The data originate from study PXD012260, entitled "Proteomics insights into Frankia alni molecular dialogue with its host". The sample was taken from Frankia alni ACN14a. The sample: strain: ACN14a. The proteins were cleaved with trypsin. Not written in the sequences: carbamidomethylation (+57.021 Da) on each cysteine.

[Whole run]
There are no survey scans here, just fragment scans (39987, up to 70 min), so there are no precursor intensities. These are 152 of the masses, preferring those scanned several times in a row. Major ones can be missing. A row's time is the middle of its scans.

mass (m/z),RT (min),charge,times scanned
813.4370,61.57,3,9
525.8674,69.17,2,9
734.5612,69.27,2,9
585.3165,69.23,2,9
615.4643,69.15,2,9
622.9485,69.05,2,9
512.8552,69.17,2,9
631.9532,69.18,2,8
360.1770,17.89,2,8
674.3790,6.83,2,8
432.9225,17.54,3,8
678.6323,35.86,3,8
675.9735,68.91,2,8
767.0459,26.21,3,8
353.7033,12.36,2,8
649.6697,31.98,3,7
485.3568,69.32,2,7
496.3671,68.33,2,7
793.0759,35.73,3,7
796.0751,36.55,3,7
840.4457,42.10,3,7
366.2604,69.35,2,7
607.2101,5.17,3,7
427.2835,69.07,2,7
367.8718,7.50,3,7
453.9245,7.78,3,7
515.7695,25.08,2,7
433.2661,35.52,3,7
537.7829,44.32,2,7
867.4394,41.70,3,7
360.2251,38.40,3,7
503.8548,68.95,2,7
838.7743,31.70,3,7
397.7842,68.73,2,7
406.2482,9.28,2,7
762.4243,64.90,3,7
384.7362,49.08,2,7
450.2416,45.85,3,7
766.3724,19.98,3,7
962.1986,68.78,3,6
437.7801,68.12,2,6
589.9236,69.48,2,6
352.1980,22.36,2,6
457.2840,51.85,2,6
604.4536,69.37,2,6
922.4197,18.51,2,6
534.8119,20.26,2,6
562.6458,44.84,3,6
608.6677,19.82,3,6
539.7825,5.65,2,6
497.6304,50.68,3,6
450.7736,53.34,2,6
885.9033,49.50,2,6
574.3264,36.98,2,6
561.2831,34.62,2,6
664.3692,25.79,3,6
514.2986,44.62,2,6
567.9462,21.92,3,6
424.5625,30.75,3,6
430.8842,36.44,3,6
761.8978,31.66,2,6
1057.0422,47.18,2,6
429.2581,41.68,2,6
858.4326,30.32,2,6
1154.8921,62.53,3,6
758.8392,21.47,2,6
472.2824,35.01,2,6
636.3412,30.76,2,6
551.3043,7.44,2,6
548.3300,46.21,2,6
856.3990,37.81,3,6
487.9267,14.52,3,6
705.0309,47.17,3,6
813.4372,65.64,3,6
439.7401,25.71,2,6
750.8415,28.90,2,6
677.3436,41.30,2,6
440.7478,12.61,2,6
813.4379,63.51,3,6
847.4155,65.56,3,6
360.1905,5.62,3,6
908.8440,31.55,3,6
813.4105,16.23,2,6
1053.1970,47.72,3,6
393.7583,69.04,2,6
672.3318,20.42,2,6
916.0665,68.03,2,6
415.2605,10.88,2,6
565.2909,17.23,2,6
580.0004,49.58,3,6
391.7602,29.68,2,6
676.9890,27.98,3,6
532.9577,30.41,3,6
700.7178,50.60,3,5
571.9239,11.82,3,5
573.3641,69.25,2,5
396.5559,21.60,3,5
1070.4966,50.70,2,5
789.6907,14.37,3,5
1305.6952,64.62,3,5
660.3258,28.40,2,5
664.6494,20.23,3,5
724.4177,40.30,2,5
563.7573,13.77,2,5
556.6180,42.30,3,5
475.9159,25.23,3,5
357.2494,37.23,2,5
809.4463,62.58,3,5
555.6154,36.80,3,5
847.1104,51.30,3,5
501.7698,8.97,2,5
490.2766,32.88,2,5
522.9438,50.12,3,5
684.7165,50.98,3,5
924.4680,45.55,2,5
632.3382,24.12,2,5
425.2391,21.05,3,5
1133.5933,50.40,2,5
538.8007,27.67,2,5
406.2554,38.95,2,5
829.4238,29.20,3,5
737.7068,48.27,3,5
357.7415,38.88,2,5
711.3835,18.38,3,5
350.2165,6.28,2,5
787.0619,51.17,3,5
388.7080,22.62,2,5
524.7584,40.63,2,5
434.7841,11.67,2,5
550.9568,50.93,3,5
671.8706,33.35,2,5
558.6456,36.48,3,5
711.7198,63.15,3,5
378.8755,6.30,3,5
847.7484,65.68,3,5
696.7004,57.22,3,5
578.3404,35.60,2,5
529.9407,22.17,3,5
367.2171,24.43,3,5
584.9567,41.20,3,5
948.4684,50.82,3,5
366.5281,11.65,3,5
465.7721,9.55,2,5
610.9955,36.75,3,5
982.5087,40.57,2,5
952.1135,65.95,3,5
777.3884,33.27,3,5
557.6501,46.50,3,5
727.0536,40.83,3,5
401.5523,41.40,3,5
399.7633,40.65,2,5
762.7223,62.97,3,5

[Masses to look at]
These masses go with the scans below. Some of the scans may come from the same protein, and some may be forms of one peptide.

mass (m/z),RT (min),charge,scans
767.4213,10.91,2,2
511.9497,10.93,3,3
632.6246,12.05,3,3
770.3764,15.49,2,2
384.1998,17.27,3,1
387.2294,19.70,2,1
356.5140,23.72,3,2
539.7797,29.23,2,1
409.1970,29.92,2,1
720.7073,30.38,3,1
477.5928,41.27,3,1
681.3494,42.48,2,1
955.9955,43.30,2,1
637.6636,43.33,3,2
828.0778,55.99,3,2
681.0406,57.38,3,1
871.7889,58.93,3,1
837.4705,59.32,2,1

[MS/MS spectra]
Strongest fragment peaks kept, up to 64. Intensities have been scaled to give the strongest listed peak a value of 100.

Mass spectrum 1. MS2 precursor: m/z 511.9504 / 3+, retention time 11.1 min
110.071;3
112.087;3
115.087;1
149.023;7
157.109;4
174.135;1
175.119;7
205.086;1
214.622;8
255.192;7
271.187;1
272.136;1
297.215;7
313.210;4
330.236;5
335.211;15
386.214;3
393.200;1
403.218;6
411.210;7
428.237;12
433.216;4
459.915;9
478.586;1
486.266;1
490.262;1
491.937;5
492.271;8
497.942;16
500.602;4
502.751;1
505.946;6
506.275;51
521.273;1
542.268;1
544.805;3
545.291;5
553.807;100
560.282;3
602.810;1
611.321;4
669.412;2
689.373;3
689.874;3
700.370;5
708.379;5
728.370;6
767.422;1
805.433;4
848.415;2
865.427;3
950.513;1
Hits:
* RRDPGPADRPLAGR 90%
Annotation: {"175.119": "y1", "669.412": "y6", "335.211": "y6^2", "553.807": "y11^2", "611.321": "y12^2", "689.373": "y13^2", "459.915": "y13^3", "313.210": "b2", "157.109": "b2^2", "428.237": "b3", "214.622": "b3^2", "865.427": "b8", "433.216": "b8^2", "767.422": "y7-NH3", "544.805": "y11-H2O^2", "545.291": "y11-NH3^2", "602.810": "y12-NH3^2", "411.210": "b3-NH3", "502.751": "b9-NH3^2", "505.946": "prec-H2O^3", "506.275": "prec-NH3^3", "272.136": "RD internal", "112.087": "imm(R-NH3)", "689.874": "y13^2 13C"}

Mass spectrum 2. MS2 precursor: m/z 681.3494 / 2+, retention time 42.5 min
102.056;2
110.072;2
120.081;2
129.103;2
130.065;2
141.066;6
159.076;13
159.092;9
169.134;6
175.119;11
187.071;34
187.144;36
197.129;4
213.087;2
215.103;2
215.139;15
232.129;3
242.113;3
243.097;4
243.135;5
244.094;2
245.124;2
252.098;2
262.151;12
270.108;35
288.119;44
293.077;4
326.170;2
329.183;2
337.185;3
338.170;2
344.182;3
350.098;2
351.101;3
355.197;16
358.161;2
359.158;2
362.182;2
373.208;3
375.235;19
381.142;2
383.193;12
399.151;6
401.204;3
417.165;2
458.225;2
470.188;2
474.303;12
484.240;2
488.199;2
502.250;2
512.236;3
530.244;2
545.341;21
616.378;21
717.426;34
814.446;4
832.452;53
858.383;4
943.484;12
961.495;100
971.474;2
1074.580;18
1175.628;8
Hits:
* GETIEDTAAVLSR 99%
Annotation: {"175.119": "y1", "262.151": "y2", "375.235": "y3", "474.303": "y4", "545.341": "y5", "616.378": "y6", "717.426": "y7", "832.452": "y8", "961.495": "y9", "1074.580": "y10", "1175.628": "y11", "187.071": "b2", "288.119": "b3", "401.204": "b4", "530.244": "b5", "245.124": "y2-NH3", "814.446": "y8-H2O", "943.484": "y9-H2O", "270.108": "b3-H2O", "383.193": "b4-H2O", "512.236": "b5-H2O", "159.076": "a2", "373.208": "a4", "502.250": "a5", "187.144": "TI-CO internal", "197.129": "TI-H2O internal", "215.139": "TI internal", "243.135": "IE internal", "326.170": "ETI-H2O internal", "344.182": "ETI internal", "358.161": "IED internal", "359.158": "DTAA internal", "417.165": "EDTA internal", "102.056": "imm(E)"}

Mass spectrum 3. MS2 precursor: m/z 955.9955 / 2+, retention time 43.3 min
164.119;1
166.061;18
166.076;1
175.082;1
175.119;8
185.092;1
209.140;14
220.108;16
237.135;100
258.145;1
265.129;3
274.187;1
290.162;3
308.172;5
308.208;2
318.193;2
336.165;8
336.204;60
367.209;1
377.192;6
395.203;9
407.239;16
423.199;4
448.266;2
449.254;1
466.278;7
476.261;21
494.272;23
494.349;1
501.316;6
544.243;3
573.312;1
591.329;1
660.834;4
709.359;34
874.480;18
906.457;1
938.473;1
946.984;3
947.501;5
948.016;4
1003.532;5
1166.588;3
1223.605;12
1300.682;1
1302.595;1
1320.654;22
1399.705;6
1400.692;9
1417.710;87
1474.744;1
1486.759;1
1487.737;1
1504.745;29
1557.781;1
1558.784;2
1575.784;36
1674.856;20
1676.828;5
Hits:
* VHVASPPGYEPFEQVVR 99%
Annotation: {"175.119": "y1", "274.187": "y2", "501.316": "y4", "874.480": "y7", "1003.532": "y8", "1166.588": "y9", "1223.605": "y10", "1320.654": "y11", "660.834": "y11^2", "1417.710": "y12", "709.359": "y12^2", "1504.745": "y13", "1575.784": "y14", "1674.856": "y15", "906.457": "y16^2", "237.135": "b2", "336.204": "b3", "407.239": "b4", "494.272": "b5", "591.329": "b6", "1399.705": "y12-H2O", "1400.692": "y12-NH3", "1557.781": "y14-H2O", "318.193": "b3-H2O", "476.261": "b5-H2O", "573.312": "b6-H2O", "209.140": "a2", "308.208": "a3", "466.278": "a5", "946.984": "prec-H2O^2", "185.092": "SP internal", "258.145": "VAS internal", "308.172": "HVA internal", "395.203": "HVAS internal", "544.243": "PPGYE internal", "1558.784": "y14-H2O 13C"}

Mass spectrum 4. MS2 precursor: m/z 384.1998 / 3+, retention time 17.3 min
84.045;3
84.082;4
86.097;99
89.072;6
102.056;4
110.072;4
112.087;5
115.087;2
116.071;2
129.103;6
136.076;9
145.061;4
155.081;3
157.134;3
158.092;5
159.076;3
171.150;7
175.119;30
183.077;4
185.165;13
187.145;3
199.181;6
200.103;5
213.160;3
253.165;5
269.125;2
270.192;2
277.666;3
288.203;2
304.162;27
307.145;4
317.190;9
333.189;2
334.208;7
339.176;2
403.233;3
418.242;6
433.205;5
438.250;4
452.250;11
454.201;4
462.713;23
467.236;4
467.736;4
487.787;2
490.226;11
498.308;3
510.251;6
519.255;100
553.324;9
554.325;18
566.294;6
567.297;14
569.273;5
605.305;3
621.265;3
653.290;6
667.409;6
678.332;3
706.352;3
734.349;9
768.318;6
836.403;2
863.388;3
Hits:
* ILRDYGEER 99%
Annotation: {"175.119": "y1", "304.162": "y2", "433.205": "y3", "490.226": "y4", "653.290": "y5", "768.318": "y6", "462.713": "y7^2", "519.255": "y8^2", "498.308": "b4", "158.092": "y1-NH3", "454.201": "y7-NH3^2", "510.251": "y8-H2O^2", "199.181": "a2", "270.192": "LR internal", "84.045": "imm(E-H2O)", "86.097": "imm(L/I)", "102.056": "imm(E)", "112.087": "imm(R-NH3)", "136.076": "imm(Y)"}

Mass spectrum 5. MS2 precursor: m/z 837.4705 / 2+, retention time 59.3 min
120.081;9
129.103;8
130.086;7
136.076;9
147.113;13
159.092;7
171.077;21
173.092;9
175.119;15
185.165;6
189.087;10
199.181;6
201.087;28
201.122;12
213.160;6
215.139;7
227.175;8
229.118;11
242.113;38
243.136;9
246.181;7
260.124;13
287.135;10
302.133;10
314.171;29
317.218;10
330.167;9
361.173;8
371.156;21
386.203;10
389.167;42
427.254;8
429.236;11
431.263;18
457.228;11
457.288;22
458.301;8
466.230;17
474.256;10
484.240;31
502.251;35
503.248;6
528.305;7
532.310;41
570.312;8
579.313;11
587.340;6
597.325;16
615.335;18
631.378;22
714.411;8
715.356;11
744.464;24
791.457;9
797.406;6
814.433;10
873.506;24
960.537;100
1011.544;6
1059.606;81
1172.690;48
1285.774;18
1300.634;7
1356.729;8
Hits:
* STAELLVSELVTNAVK 99%
Annotation: {"147.113": "y1", "246.181": "y2", "317.218": "y3", "431.263": "y4", "532.310": "y5", "631.378": "y6", "744.464": "y7", "873.506": "y8", "960.537": "y9", "1059.606": "y10", "1172.690": "y11", "1285.774": "y12", "189.087": "b2", "260.124": "b3", "389.167": "b4", "502.251": "b5", "615.335": "b6", "714.411": "b7", "129.103": "y1-H2O", "130.086": "y1-NH3", "171.077": "b2-H2O", "242.113": "b3-H2O", "371.156": "b4-H2O", "484.240": "b5-H2O", "597.325": "b6-H2O", "361.173": "a4", "474.256": "a5", "587.340": "a6", "173.092": "TA internal", "185.165": "LV-CO internal", "199.181": "LL-CO internal", "201.087": "AE internal", "201.122": "VT internal", "213.160": "LV internal", "215.139": "EL-CO internal", "227.175": "LL internal", "243.136": "EL internal", "287.135": "TNA internal", "302.133": "TAE internal", "314.171": "AEL internal", "330.167": "SEL internal", "386.203": "VTNA internal", "427.254": "AELL internal", "429.236": "LVSE internal"}

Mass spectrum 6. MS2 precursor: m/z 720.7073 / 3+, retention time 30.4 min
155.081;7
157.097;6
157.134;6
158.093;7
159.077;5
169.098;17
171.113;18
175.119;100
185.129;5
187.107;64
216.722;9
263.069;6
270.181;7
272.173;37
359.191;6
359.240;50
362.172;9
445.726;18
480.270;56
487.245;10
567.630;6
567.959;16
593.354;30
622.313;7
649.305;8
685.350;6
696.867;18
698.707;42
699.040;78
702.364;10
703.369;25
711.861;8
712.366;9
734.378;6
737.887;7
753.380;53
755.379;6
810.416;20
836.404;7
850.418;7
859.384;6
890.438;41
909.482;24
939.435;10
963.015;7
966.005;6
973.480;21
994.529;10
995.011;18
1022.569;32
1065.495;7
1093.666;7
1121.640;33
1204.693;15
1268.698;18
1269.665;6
Hits:
* AVEAARPDVLVM(ox)HCLPAHR at M+2 99%
Annotation: {"175.119": "y1", "480.270": "y4", "593.354": "y5", "753.380": "y6", "890.438": "y7", "445.726": "y7^2", "171.113": "b2", "810.416": "b8", "909.482": "b9", "1022.569": "b10", "1121.640": "b11", "703.369": "b13^2", "158.093": "y1-NH3", "973.480": "y8-CH4SO", "698.707": "prec-CH4SO^3", "169.098": "PA internal", "699.040": "prec-CH4SO^3 13C"}

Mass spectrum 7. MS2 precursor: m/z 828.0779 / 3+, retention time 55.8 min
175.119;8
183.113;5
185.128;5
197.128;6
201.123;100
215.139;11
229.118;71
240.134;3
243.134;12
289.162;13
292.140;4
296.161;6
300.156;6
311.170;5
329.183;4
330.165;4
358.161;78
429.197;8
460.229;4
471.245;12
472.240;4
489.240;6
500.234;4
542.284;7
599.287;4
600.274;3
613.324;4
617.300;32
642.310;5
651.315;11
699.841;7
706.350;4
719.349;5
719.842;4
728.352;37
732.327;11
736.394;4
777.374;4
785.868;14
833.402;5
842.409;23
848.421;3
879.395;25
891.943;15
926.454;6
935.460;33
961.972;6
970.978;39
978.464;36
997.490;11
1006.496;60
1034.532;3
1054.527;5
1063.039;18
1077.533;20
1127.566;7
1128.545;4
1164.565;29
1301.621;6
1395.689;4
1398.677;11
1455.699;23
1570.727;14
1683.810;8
Hits:
* DLEIAASVLDGPHSVVFDQAENR 99%
Annotation: {"175.119": "y1", "289.162": "y2", "489.240": "y4", "617.300": "y5", "732.327": "y6", "879.395": "y7", "978.464": "y8", "1077.533": "y9", "1164.565": "y10", "1301.621": "y11", "651.315": "y11^2", "1398.677": "y12", "699.841": "y12^2", "1455.699": "y13", "728.352": "y13^2", "1570.727": "y14", "785.868": "y14^2", "1683.810": "y15", "842.409": "y15^2", "891.943": "y16^2", "935.460": "y17^2", "970.978": "y18^2", "1006.496": "y19^2", "1063.039": "y20^2", "1127.566": "y21^2", "229.118": "b2", "358.161": "b3", "471.245": "b4", "542.284": "b5", "613.324": "b6", "997.490": "b19^2", "599.287": "y5-H2O", "600.274": "y5-NH3", "642.310": "y11-H2O^2", "719.349": "y13-H2O^2", "719.842": "y13-NH3^2", "833.402": "y15-H2O^2", "926.454": "y17-H2O^2", "961.972": "y18-H2O^2", "1054.527": "y20-NH3^2", "201.123": "a2", "330.165": "a3", "185.128": "IA internal", "215.139": "LE-CO internal", "243.134": "LE internal", "292.140": "GPH internal", "329.183": "AASV internal"}

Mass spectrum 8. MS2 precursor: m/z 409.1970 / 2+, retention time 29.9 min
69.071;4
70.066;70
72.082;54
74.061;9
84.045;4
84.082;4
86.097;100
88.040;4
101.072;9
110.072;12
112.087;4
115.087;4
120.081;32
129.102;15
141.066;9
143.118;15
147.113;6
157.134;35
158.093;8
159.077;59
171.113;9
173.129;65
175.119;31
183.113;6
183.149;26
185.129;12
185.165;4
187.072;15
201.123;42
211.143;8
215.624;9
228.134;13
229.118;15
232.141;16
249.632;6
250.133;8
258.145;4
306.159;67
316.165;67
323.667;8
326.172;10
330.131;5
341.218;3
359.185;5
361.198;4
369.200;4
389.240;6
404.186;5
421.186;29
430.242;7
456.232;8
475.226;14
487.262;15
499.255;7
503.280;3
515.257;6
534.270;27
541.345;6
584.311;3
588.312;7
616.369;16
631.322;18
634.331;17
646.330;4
Hits:
* DAPLDMR 99%
Annotation: {"175.119": "y1", "306.159": "y2", "421.186": "y3", "534.270": "y4", "631.322": "y5", "316.165": "y5^2", "187.072": "b2", "158.093": "y1-NH3", "88.040": "a1", "159.077": "a2", "183.149": "PL-CO internal", "201.123": "LD-CO internal", "211.143": "PL internal", "229.118": "LD internal", "326.172": "PLD internal", "70.066": "imm(P)", "86.097": "imm(L/I)", "112.087": "imm(R-NH3)"}

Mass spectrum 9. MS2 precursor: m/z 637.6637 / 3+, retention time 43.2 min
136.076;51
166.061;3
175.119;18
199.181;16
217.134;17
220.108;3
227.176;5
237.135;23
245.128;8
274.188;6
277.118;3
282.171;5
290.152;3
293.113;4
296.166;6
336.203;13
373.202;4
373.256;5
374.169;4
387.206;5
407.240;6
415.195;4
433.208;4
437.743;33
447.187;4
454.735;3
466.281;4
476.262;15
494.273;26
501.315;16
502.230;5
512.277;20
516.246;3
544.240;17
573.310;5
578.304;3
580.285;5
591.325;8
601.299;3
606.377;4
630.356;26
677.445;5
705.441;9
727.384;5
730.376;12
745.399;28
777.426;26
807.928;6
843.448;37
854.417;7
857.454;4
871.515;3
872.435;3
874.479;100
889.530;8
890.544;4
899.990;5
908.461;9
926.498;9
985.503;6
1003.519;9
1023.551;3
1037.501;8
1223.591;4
Same neutral mass as scan 3, at another charge and at about the same time. Shared peaks include scan 3's b4, b5, b6, y1, y2, y4, y7 and y8.
Hits:
* VHVASPPGYEPFEQVVR 99%
Annotation: {"175.119": "y1", "274.188": "y2", "373.256": "y3", "501.315": "y4", "630.356": "y5", "777.426": "y6", "874.479": "y7", "437.743": "y7^2", "1003.519": "y8", "237.135": "b2", "336.203": "b3", "407.240": "b4", "494.273": "b5", "591.325": "b6", "296.166": "b6^2", "745.399": "b8", "373.202": "b8^2", "908.461": "b9", "454.735": "b9^2", "1037.501": "b10", "857.454": "y7-NH3", "985.503": "y8-H2O", "476.262": "b5-H2O", "573.310": "b6-H2O", "727.384": "b8-H2O", "217.134": "PF-CO internal", "245.128": "PF internal", "277.118": "FE internal", "293.113": "YE internal", "374.169": "EPF internal", "415.195": "PPGY internal", "447.187": "PGYE internal", "502.230": "PFEQ internal", "544.240": "PPGYE internal", "601.299": "PFEQV internal", "136.076": "imm(Y)"}

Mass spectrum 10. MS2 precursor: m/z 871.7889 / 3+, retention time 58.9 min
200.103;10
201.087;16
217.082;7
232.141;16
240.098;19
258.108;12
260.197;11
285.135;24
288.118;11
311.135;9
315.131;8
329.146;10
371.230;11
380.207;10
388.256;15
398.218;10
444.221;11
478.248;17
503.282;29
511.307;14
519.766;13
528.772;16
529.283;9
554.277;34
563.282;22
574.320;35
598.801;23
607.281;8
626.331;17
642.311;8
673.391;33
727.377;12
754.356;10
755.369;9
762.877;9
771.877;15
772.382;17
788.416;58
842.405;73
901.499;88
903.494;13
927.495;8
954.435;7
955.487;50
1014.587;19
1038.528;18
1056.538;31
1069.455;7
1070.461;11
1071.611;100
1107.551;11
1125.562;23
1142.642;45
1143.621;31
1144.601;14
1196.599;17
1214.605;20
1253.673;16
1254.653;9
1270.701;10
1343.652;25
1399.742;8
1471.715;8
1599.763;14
Hits:
* HFLLDTDLTSAEQAGILDVADQLK 99%
Annotation: {"260.197": "y2", "388.256": "y3", "503.282": "y4", "574.320": "y5", "673.391": "y6", "788.416": "y7", "901.499": "y8", "1014.587": "y9", "1071.611": "y10", "1142.642": "y11", "1270.701": "y12", "1399.742": "y13", "285.135": "b2", "398.218": "b3", "511.307": "b4", "626.331": "b5", "727.377": "b6", "842.405": "b7", "955.487": "b8", "478.248": "b8^2", "1056.538": "b9", "528.772": "b9^2", "1214.605": "b11", "1343.652": "b12", "1471.715": "b13", "771.877": "b14^2", "1599.763": "b15", "371.230": "y3-NH3", "1253.673": "y12-NH3", "380.207": "b3-H2O", "1038.528": "b9-H2O", "519.766": "b9-H2O^2", "1125.562": "b10-H2O", "563.282": "b10-H2O^2", "1196.599": "b11-H2O", "598.801": "b11-H2O^2", "762.877": "b14-H2O^2", "927.495": "a8", "201.087": "AE internal", "217.082": "DT internal", "240.098": "EQ-H2O internal", "258.108": "EQ internal", "288.118": "SAE internal", "311.135": "AEQ-H2O internal", "315.131": "ADQ internal", "329.146": "AEQ internal", "772.382": "b14^2 13C"}
Further peaks fit a co-eluting peptide: AQGLVAGPMAGFDAAAIDAEFYPDGR (3+, m/z 870.74): b2 200.103, y2 232.141, y4 444.221, y5 607.281, y6 754.356, y8 954.435, y9 1069.455

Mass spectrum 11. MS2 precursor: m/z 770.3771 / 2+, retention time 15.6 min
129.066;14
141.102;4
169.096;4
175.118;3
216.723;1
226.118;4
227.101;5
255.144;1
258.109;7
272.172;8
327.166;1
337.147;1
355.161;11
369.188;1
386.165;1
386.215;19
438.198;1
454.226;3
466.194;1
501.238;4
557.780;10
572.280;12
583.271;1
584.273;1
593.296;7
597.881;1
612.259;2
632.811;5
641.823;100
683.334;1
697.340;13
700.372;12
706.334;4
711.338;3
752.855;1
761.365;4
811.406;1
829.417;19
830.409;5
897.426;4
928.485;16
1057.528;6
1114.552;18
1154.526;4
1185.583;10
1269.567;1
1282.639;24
Hits:
* GAEPAGEVEKADNPR 99%
Annotation: {"175.118": "y1", "272.172": "y2", "386.215": "y3", "501.238": "y4", "572.280": "y5", "700.372": "y6", "829.417": "y7", "928.485": "y8", "1057.528": "y9", "1114.552": "y10", "557.780": "y10^2", "1185.583": "y11", "593.296": "y11^2", "1282.639": "y12", "641.823": "y12^2", "129.066": "b2", "258.109": "b3", "355.161": "b4", "612.259": "b7", "711.338": "b8", "1154.526": "b12", "255.144": "y2-NH3", "369.188": "y3-NH3", "811.406": "y7-H2O", "632.811": "y12-H2O^2", "697.340": "y13-H2O^2", "337.147": "b4-H2O", "327.166": "a4", "683.334": "a8", "761.365": "prec-H2O^2", "141.102": "PA-CO internal", "169.096": "PA internal", "226.118": "PAG internal", "227.101": "EP internal", "454.226": "PAGEV internal", "583.271": "PAGEVE internal"}

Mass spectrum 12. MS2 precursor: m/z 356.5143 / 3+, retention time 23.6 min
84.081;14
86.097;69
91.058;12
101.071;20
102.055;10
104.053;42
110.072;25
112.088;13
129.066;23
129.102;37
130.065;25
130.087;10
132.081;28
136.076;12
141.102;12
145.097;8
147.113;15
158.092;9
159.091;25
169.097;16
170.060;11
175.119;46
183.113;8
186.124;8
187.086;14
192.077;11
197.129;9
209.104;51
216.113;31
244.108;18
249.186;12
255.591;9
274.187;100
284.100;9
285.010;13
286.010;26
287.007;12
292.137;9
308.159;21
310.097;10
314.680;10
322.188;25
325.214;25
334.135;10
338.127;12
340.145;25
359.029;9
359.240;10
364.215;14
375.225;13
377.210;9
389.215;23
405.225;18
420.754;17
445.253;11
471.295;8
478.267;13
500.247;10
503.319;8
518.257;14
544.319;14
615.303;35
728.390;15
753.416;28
Hits:
* MAHLPEDVR 99%
Annotation: {"175.119": "y1", "274.187": "y2", "389.215": "y3", "518.257": "y4", "308.159": "y5^2", "728.390": "y6", "340.145": "b3", "158.092": "y1-NH3", "500.247": "y4-H2O", "322.188": "AHL internal", "86.097": "imm(L/I)", "102.055": "imm(E)", "104.053": "imm(M)", "110.072": "imm(H)", "112.088": "imm(R-NH3)"}

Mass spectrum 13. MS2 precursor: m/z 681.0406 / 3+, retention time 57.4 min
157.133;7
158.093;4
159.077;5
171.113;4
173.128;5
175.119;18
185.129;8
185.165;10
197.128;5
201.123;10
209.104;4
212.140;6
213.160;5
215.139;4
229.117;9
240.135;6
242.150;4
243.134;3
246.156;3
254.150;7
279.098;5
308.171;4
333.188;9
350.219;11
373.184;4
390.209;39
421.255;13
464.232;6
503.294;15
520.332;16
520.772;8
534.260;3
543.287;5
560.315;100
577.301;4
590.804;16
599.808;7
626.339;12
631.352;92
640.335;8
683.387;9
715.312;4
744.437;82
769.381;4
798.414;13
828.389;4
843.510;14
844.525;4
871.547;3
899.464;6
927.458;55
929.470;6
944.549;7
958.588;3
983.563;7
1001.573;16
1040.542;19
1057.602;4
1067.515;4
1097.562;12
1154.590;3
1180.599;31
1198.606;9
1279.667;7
Hits:
* LVHAVYDEIGTVLAGLGSAR 99%
Annotation: {"175.119": "y1", "246.156": "y2", "333.188": "y3", "390.209": "y4", "503.294": "y5", "560.315": "y6", "631.352": "y7", "744.437": "y8", "843.510": "y9", "944.549": "y10", "1001.573": "y11", "213.160": "b2", "350.219": "b3", "421.255": "b4", "683.387": "b6", "798.414": "b7", "927.458": "b8", "464.232": "b8^2", "1040.542": "b9", "520.772": "b9^2", "1097.562": "b10", "1198.606": "b11", "599.808": "b11^2", "158.093": "y1-NH3", "373.184": "y4-NH3", "543.287": "y6-NH3", "983.563": "y11-H2O", "1180.599": "b11-H2O", "590.804": "b11-H2O^2", "1279.667": "b12-H2O", "640.335": "b12-H2O^2", "185.165": "a2", "899.464": "a8", "157.133": "LA-CO internal", "159.077": "GT internal", "171.113": "AV internal", "173.128": "TV-CO internal", "185.129": "LA internal", "201.123": "TV internal", "209.104": "HA internal", "215.139": "EI-CO internal", "242.150": "LAG internal", "243.134": "EI internal", "279.098": "YD internal", "308.171": "VHA internal"}

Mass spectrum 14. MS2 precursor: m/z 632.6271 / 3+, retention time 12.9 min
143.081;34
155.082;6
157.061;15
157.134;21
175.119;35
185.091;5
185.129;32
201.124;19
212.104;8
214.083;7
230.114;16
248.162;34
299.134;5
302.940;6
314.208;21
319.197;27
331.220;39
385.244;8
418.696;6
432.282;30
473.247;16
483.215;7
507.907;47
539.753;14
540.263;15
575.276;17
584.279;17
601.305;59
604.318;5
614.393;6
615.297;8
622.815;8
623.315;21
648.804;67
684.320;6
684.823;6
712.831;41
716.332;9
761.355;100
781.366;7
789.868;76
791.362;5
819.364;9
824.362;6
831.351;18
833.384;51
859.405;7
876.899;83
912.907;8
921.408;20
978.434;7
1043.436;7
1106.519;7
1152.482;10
Hits:
* AASSGPGAPRPDDDQPNSR at M+1 99%
Annotation: {"175.119": "y1", "473.247": "y4", "601.305": "y5", "716.332": "y6", "1043.436": "y9", "648.804": "y11^2", "684.320": "y12^2", "712.831": "y13^2", "761.355": "y14^2", "789.868": "y15^2", "833.384": "y16^2", "876.899": "y17^2", "143.081": "b2", "230.114": "b3", "584.279": "y5-NH3", "212.104": "b3-H2O", "299.134": "b4-H2O", "155.082": "GP internal", "684.823": "y12^2 13C"}

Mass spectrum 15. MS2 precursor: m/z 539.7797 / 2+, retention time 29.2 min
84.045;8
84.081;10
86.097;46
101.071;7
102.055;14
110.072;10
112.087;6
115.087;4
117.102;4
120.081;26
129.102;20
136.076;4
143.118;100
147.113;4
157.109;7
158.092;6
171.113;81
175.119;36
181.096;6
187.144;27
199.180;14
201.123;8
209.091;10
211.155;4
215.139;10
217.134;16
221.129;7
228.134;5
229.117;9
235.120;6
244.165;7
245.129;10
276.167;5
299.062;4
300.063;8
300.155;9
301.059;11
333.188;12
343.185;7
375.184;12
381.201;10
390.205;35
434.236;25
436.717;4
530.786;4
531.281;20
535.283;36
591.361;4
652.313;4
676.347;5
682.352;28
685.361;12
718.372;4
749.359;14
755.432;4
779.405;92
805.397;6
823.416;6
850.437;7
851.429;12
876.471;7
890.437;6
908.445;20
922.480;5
Hits:
* AVEPFTTSAR 99%
Annotation: {"175.119": "y1", "333.188": "y3", "434.236": "y4", "535.283": "y5", "682.352": "y6", "779.405": "y7", "390.205": "y7^2", "908.445": "y8", "171.113": "b2", "300.155": "b3", "157.109": "y1-H2O", "158.092": "y1-NH3", "381.201": "y7-H2O^2", "890.437": "y8-H2O", "143.118": "a2", "201.123": "VE-CO internal", "217.134": "PF-CO internal", "229.117": "VE internal", "245.129": "PF internal", "84.045": "imm(E-H2O)", "102.055": "imm(E)", "112.087": "imm(R-NH3)", "120.081": "imm(F)"}
Further peaks fit a co-eluting peptide: RVFPSMSVR (2+, m/z 539.80): y6 676.347, b6 718.372, b7 805.397, y7 823.416, y8 922.480

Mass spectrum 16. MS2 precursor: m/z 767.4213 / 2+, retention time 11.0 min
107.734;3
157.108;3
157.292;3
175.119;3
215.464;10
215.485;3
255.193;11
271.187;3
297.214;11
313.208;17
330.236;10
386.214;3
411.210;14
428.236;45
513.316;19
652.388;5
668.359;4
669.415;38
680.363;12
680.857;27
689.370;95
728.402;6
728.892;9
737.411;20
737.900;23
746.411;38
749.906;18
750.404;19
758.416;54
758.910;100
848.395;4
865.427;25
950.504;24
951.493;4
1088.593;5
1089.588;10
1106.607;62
The same neutral mass as scan 1, in a different charge state and at about the same time. The peaks in common include that scan's b2, b3, b8, y1, y6 and y13^2.
Hits:
* RRDPGPADRPLAGR 99%
Annotation: {"175.119": "y1", "513.316": "y5", "669.415": "y6", "1106.607": "y11", "689.370": "y13^2", "313.208": "b2", "428.236": "b3", "750.404": "b7", "865.427": "b8", "680.363": "b13^2", "157.108": "y1-H2O", "652.388": "y6-NH3", "1088.593": "y11-H2O", "1089.588": "y11-NH3", "680.857": "y13-NH3^2", "411.210": "b3-NH3", "848.395": "b8-NH3", "758.416": "prec-H2O^2", "758.910": "prec-NH3^2"}

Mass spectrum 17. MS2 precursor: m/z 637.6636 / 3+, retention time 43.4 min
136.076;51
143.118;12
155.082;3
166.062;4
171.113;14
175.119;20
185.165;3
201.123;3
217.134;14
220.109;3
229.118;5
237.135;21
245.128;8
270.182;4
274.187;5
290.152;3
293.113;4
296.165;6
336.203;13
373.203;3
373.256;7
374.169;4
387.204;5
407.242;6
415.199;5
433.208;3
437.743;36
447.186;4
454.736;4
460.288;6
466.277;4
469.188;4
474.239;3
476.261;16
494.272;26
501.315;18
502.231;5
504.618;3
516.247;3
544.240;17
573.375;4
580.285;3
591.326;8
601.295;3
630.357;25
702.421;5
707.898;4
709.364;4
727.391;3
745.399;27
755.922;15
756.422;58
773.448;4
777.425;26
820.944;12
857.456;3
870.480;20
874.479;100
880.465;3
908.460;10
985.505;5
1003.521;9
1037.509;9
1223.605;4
Same precursor as scan 9 and at about the same time. The peaks in common include scan 9's y2, y3, y4, y5, y6, y7, y7^2 and y8.
Hits:
* VHVASPPGYEPFEQVVR 99%
Annotation: {"175.119": "y1", "274.187": "y2", "373.256": "y3", "501.315": "y4", "630.357": "y5", "777.425": "y6", "874.479": "y7", "437.743": "y7^2", "1003.521": "y8", "1223.605": "y10", "709.364": "y12^2", "237.135": "b2", "336.203": "b3", "407.242": "b4", "494.272": "b5", "591.326": "b6", "296.165": "b6^2", "745.399": "b8", "373.203": "b8^2", "908.460": "b9", "454.736": "b9^2", "1037.509": "b10", "857.456": "y7-NH3", "985.505": "y8-H2O", "476.261": "b5-H2O", "727.391": "b8-H2O", "466.277": "a5", "880.465": "a9", "143.118": "VA-CO internal", "155.082": "PG internal", "171.113": "VA internal", "217.134": "PF-CO internal", "245.128": "PF internal", "293.113": "YE internal", "374.169": "EPF internal", "415.199": "PPGY internal", "447.186": "PGYE internal", "502.231": "PFEQ internal", "544.240": "PPGYE internal", "601.295": "PFEQV internal", "136.076": "imm(Y)"}

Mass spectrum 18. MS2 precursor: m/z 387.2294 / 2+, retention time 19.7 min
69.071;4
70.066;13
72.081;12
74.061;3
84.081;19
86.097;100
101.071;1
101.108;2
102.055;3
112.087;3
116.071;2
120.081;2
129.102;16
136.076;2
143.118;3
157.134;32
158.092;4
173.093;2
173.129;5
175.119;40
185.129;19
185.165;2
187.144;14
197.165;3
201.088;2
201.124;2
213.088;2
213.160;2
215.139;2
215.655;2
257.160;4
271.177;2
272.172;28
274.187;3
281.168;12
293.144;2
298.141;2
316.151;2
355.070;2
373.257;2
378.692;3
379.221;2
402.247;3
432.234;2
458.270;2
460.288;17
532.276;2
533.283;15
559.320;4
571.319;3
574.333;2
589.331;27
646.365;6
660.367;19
Hits:
* IAESVVR 99%
Annotation: {"175.119": "y1", "274.187": "y2", "373.257": "y3", "460.288": "y4", "589.331": "y5", "660.367": "y6", "185.129": "b2", "158.092": "y1-NH3", "257.160": "y2-NH3", "571.319": "y5-H2O", "157.134": "a2", "173.093": "AE-CO internal", "201.088": "AE internal", "298.141": "ESV-H2O internal", "316.151": "ESV internal", "72.081": "imm(V)", "86.097": "imm(L/I)", "102.055": "imm(E)", "112.087": "imm(R-NH3)"}

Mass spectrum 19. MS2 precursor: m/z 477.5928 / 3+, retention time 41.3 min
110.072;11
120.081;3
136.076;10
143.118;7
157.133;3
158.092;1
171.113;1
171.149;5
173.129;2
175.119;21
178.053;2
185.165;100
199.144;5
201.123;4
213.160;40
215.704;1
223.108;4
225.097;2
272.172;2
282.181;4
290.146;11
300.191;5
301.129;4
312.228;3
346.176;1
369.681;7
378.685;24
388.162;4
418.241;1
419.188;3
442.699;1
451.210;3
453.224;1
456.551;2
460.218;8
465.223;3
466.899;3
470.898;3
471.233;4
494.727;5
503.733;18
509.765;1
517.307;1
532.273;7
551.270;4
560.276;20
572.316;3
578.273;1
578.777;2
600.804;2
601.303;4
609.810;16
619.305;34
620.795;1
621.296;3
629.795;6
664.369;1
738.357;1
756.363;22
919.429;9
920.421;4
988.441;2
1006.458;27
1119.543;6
Hits:
* LVVLSYHSLEDR 99%
Annotation: {"175.119": "y1", "290.146": "y2", "419.188": "y3", "532.273": "y4", "619.305": "y5", "756.363": "y6", "378.685": "y6^2", "919.429": "y7", "460.218": "y7^2", "1006.458": "y8", "503.733": "y8^2", "1119.543": "y9", "560.276": "y9^2", "609.810": "y10^2", "213.160": "b2", "312.228": "b3", "158.092": "y1-NH3", "738.357": "y6-H2O", "369.681": "y6-H2O^2", "451.210": "y7-H2O^2", "988.441": "y8-H2O", "494.727": "y8-H2O^2", "551.270": "y9-H2O^2", "600.804": "y10-H2O^2", "185.165": "a2", "171.149": "VV-CO internal", "173.129": "LS-CO internal", "199.144": "VV internal", "201.123": "LS internal", "225.097": "HS internal", "282.181": "VLS-H2O internal", "300.191": "VLS internal", "301.129": "YH internal", "388.162": "SYH internal", "110.072": "imm(H)", "136.076": "imm(Y)"}

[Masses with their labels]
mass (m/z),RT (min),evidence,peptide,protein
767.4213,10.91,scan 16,RRDPGPADRPLAGR,argF
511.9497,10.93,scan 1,RRDPGPADRPLAGR,argF
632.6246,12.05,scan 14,AASSGPGAPRPDDDQPNSR at M+1,Histidine kinase/HSP90-like ATPase domain-containing protein (Q0RBZ1)
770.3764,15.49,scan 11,GAEPAGEVEKADNPR,rsmH
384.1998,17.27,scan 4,ILRDYGEER,rsmH
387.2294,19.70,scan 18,IAESVVR,rsmH
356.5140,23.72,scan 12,MAHLPEDVR,Histidine kinase/HSP90-like ATPase domain-containing protein (Q0RBZ1)
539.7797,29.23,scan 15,AVEPFTTSAR,rsmH
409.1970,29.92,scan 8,DAPLDMR,rsmH
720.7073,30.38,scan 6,AVEAARPDVLVM(ox)HCLPAHR at M+2,argF
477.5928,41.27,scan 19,LVVLSYHSLEDR,rsmH
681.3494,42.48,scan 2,GETIEDTAAVLSR,argF
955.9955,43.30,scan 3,VHVASPPGYEPFEQVVR,argF
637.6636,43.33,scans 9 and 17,VHVASPPGYEPFEQVVR,argF
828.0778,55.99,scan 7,DLEIAASVLDGPHSVVFDQAENR,argF
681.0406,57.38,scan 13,LVHAVYDEIGTVLAGLGSAR,rsmH
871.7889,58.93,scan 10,HFLLDTDLTSAEQAGILDVADQLK,argF
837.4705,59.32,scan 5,STAELLVSELVTNAVK,Histidine kinase/HSP90-like ATPase domain-containing protein (Q0RBZ1)

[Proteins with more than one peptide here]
- Scans 1, 2, 3, 6, 7, 9, 10, 16 and 17: 6 peptides of Ornithine carbamoyltransferase (argF, Q0RFB0). These scans cover residues 5-28, 31-44, 85-97, 179-195 and 254-295 of its 342 residues.
- Scans 4, 8, 11, 13, 15, 18 and 19: 7 peptides of Ribosomal RNA small subunit methyltransferase H (rsmH, Q0RNP9). These scans cover residues 75-94, 121-127, 151-159, 164-170, 173-182, 238-249 and 284-298 of its 325 residues.
- Scans 5, 12 and 14: 3 peptides of Histidine kinase/HSP90-like ATPase domain-containing protein (FRAAL6416, Q0RBZ1). These scans cover residues 48-72 and 267-285 of its 291 residues.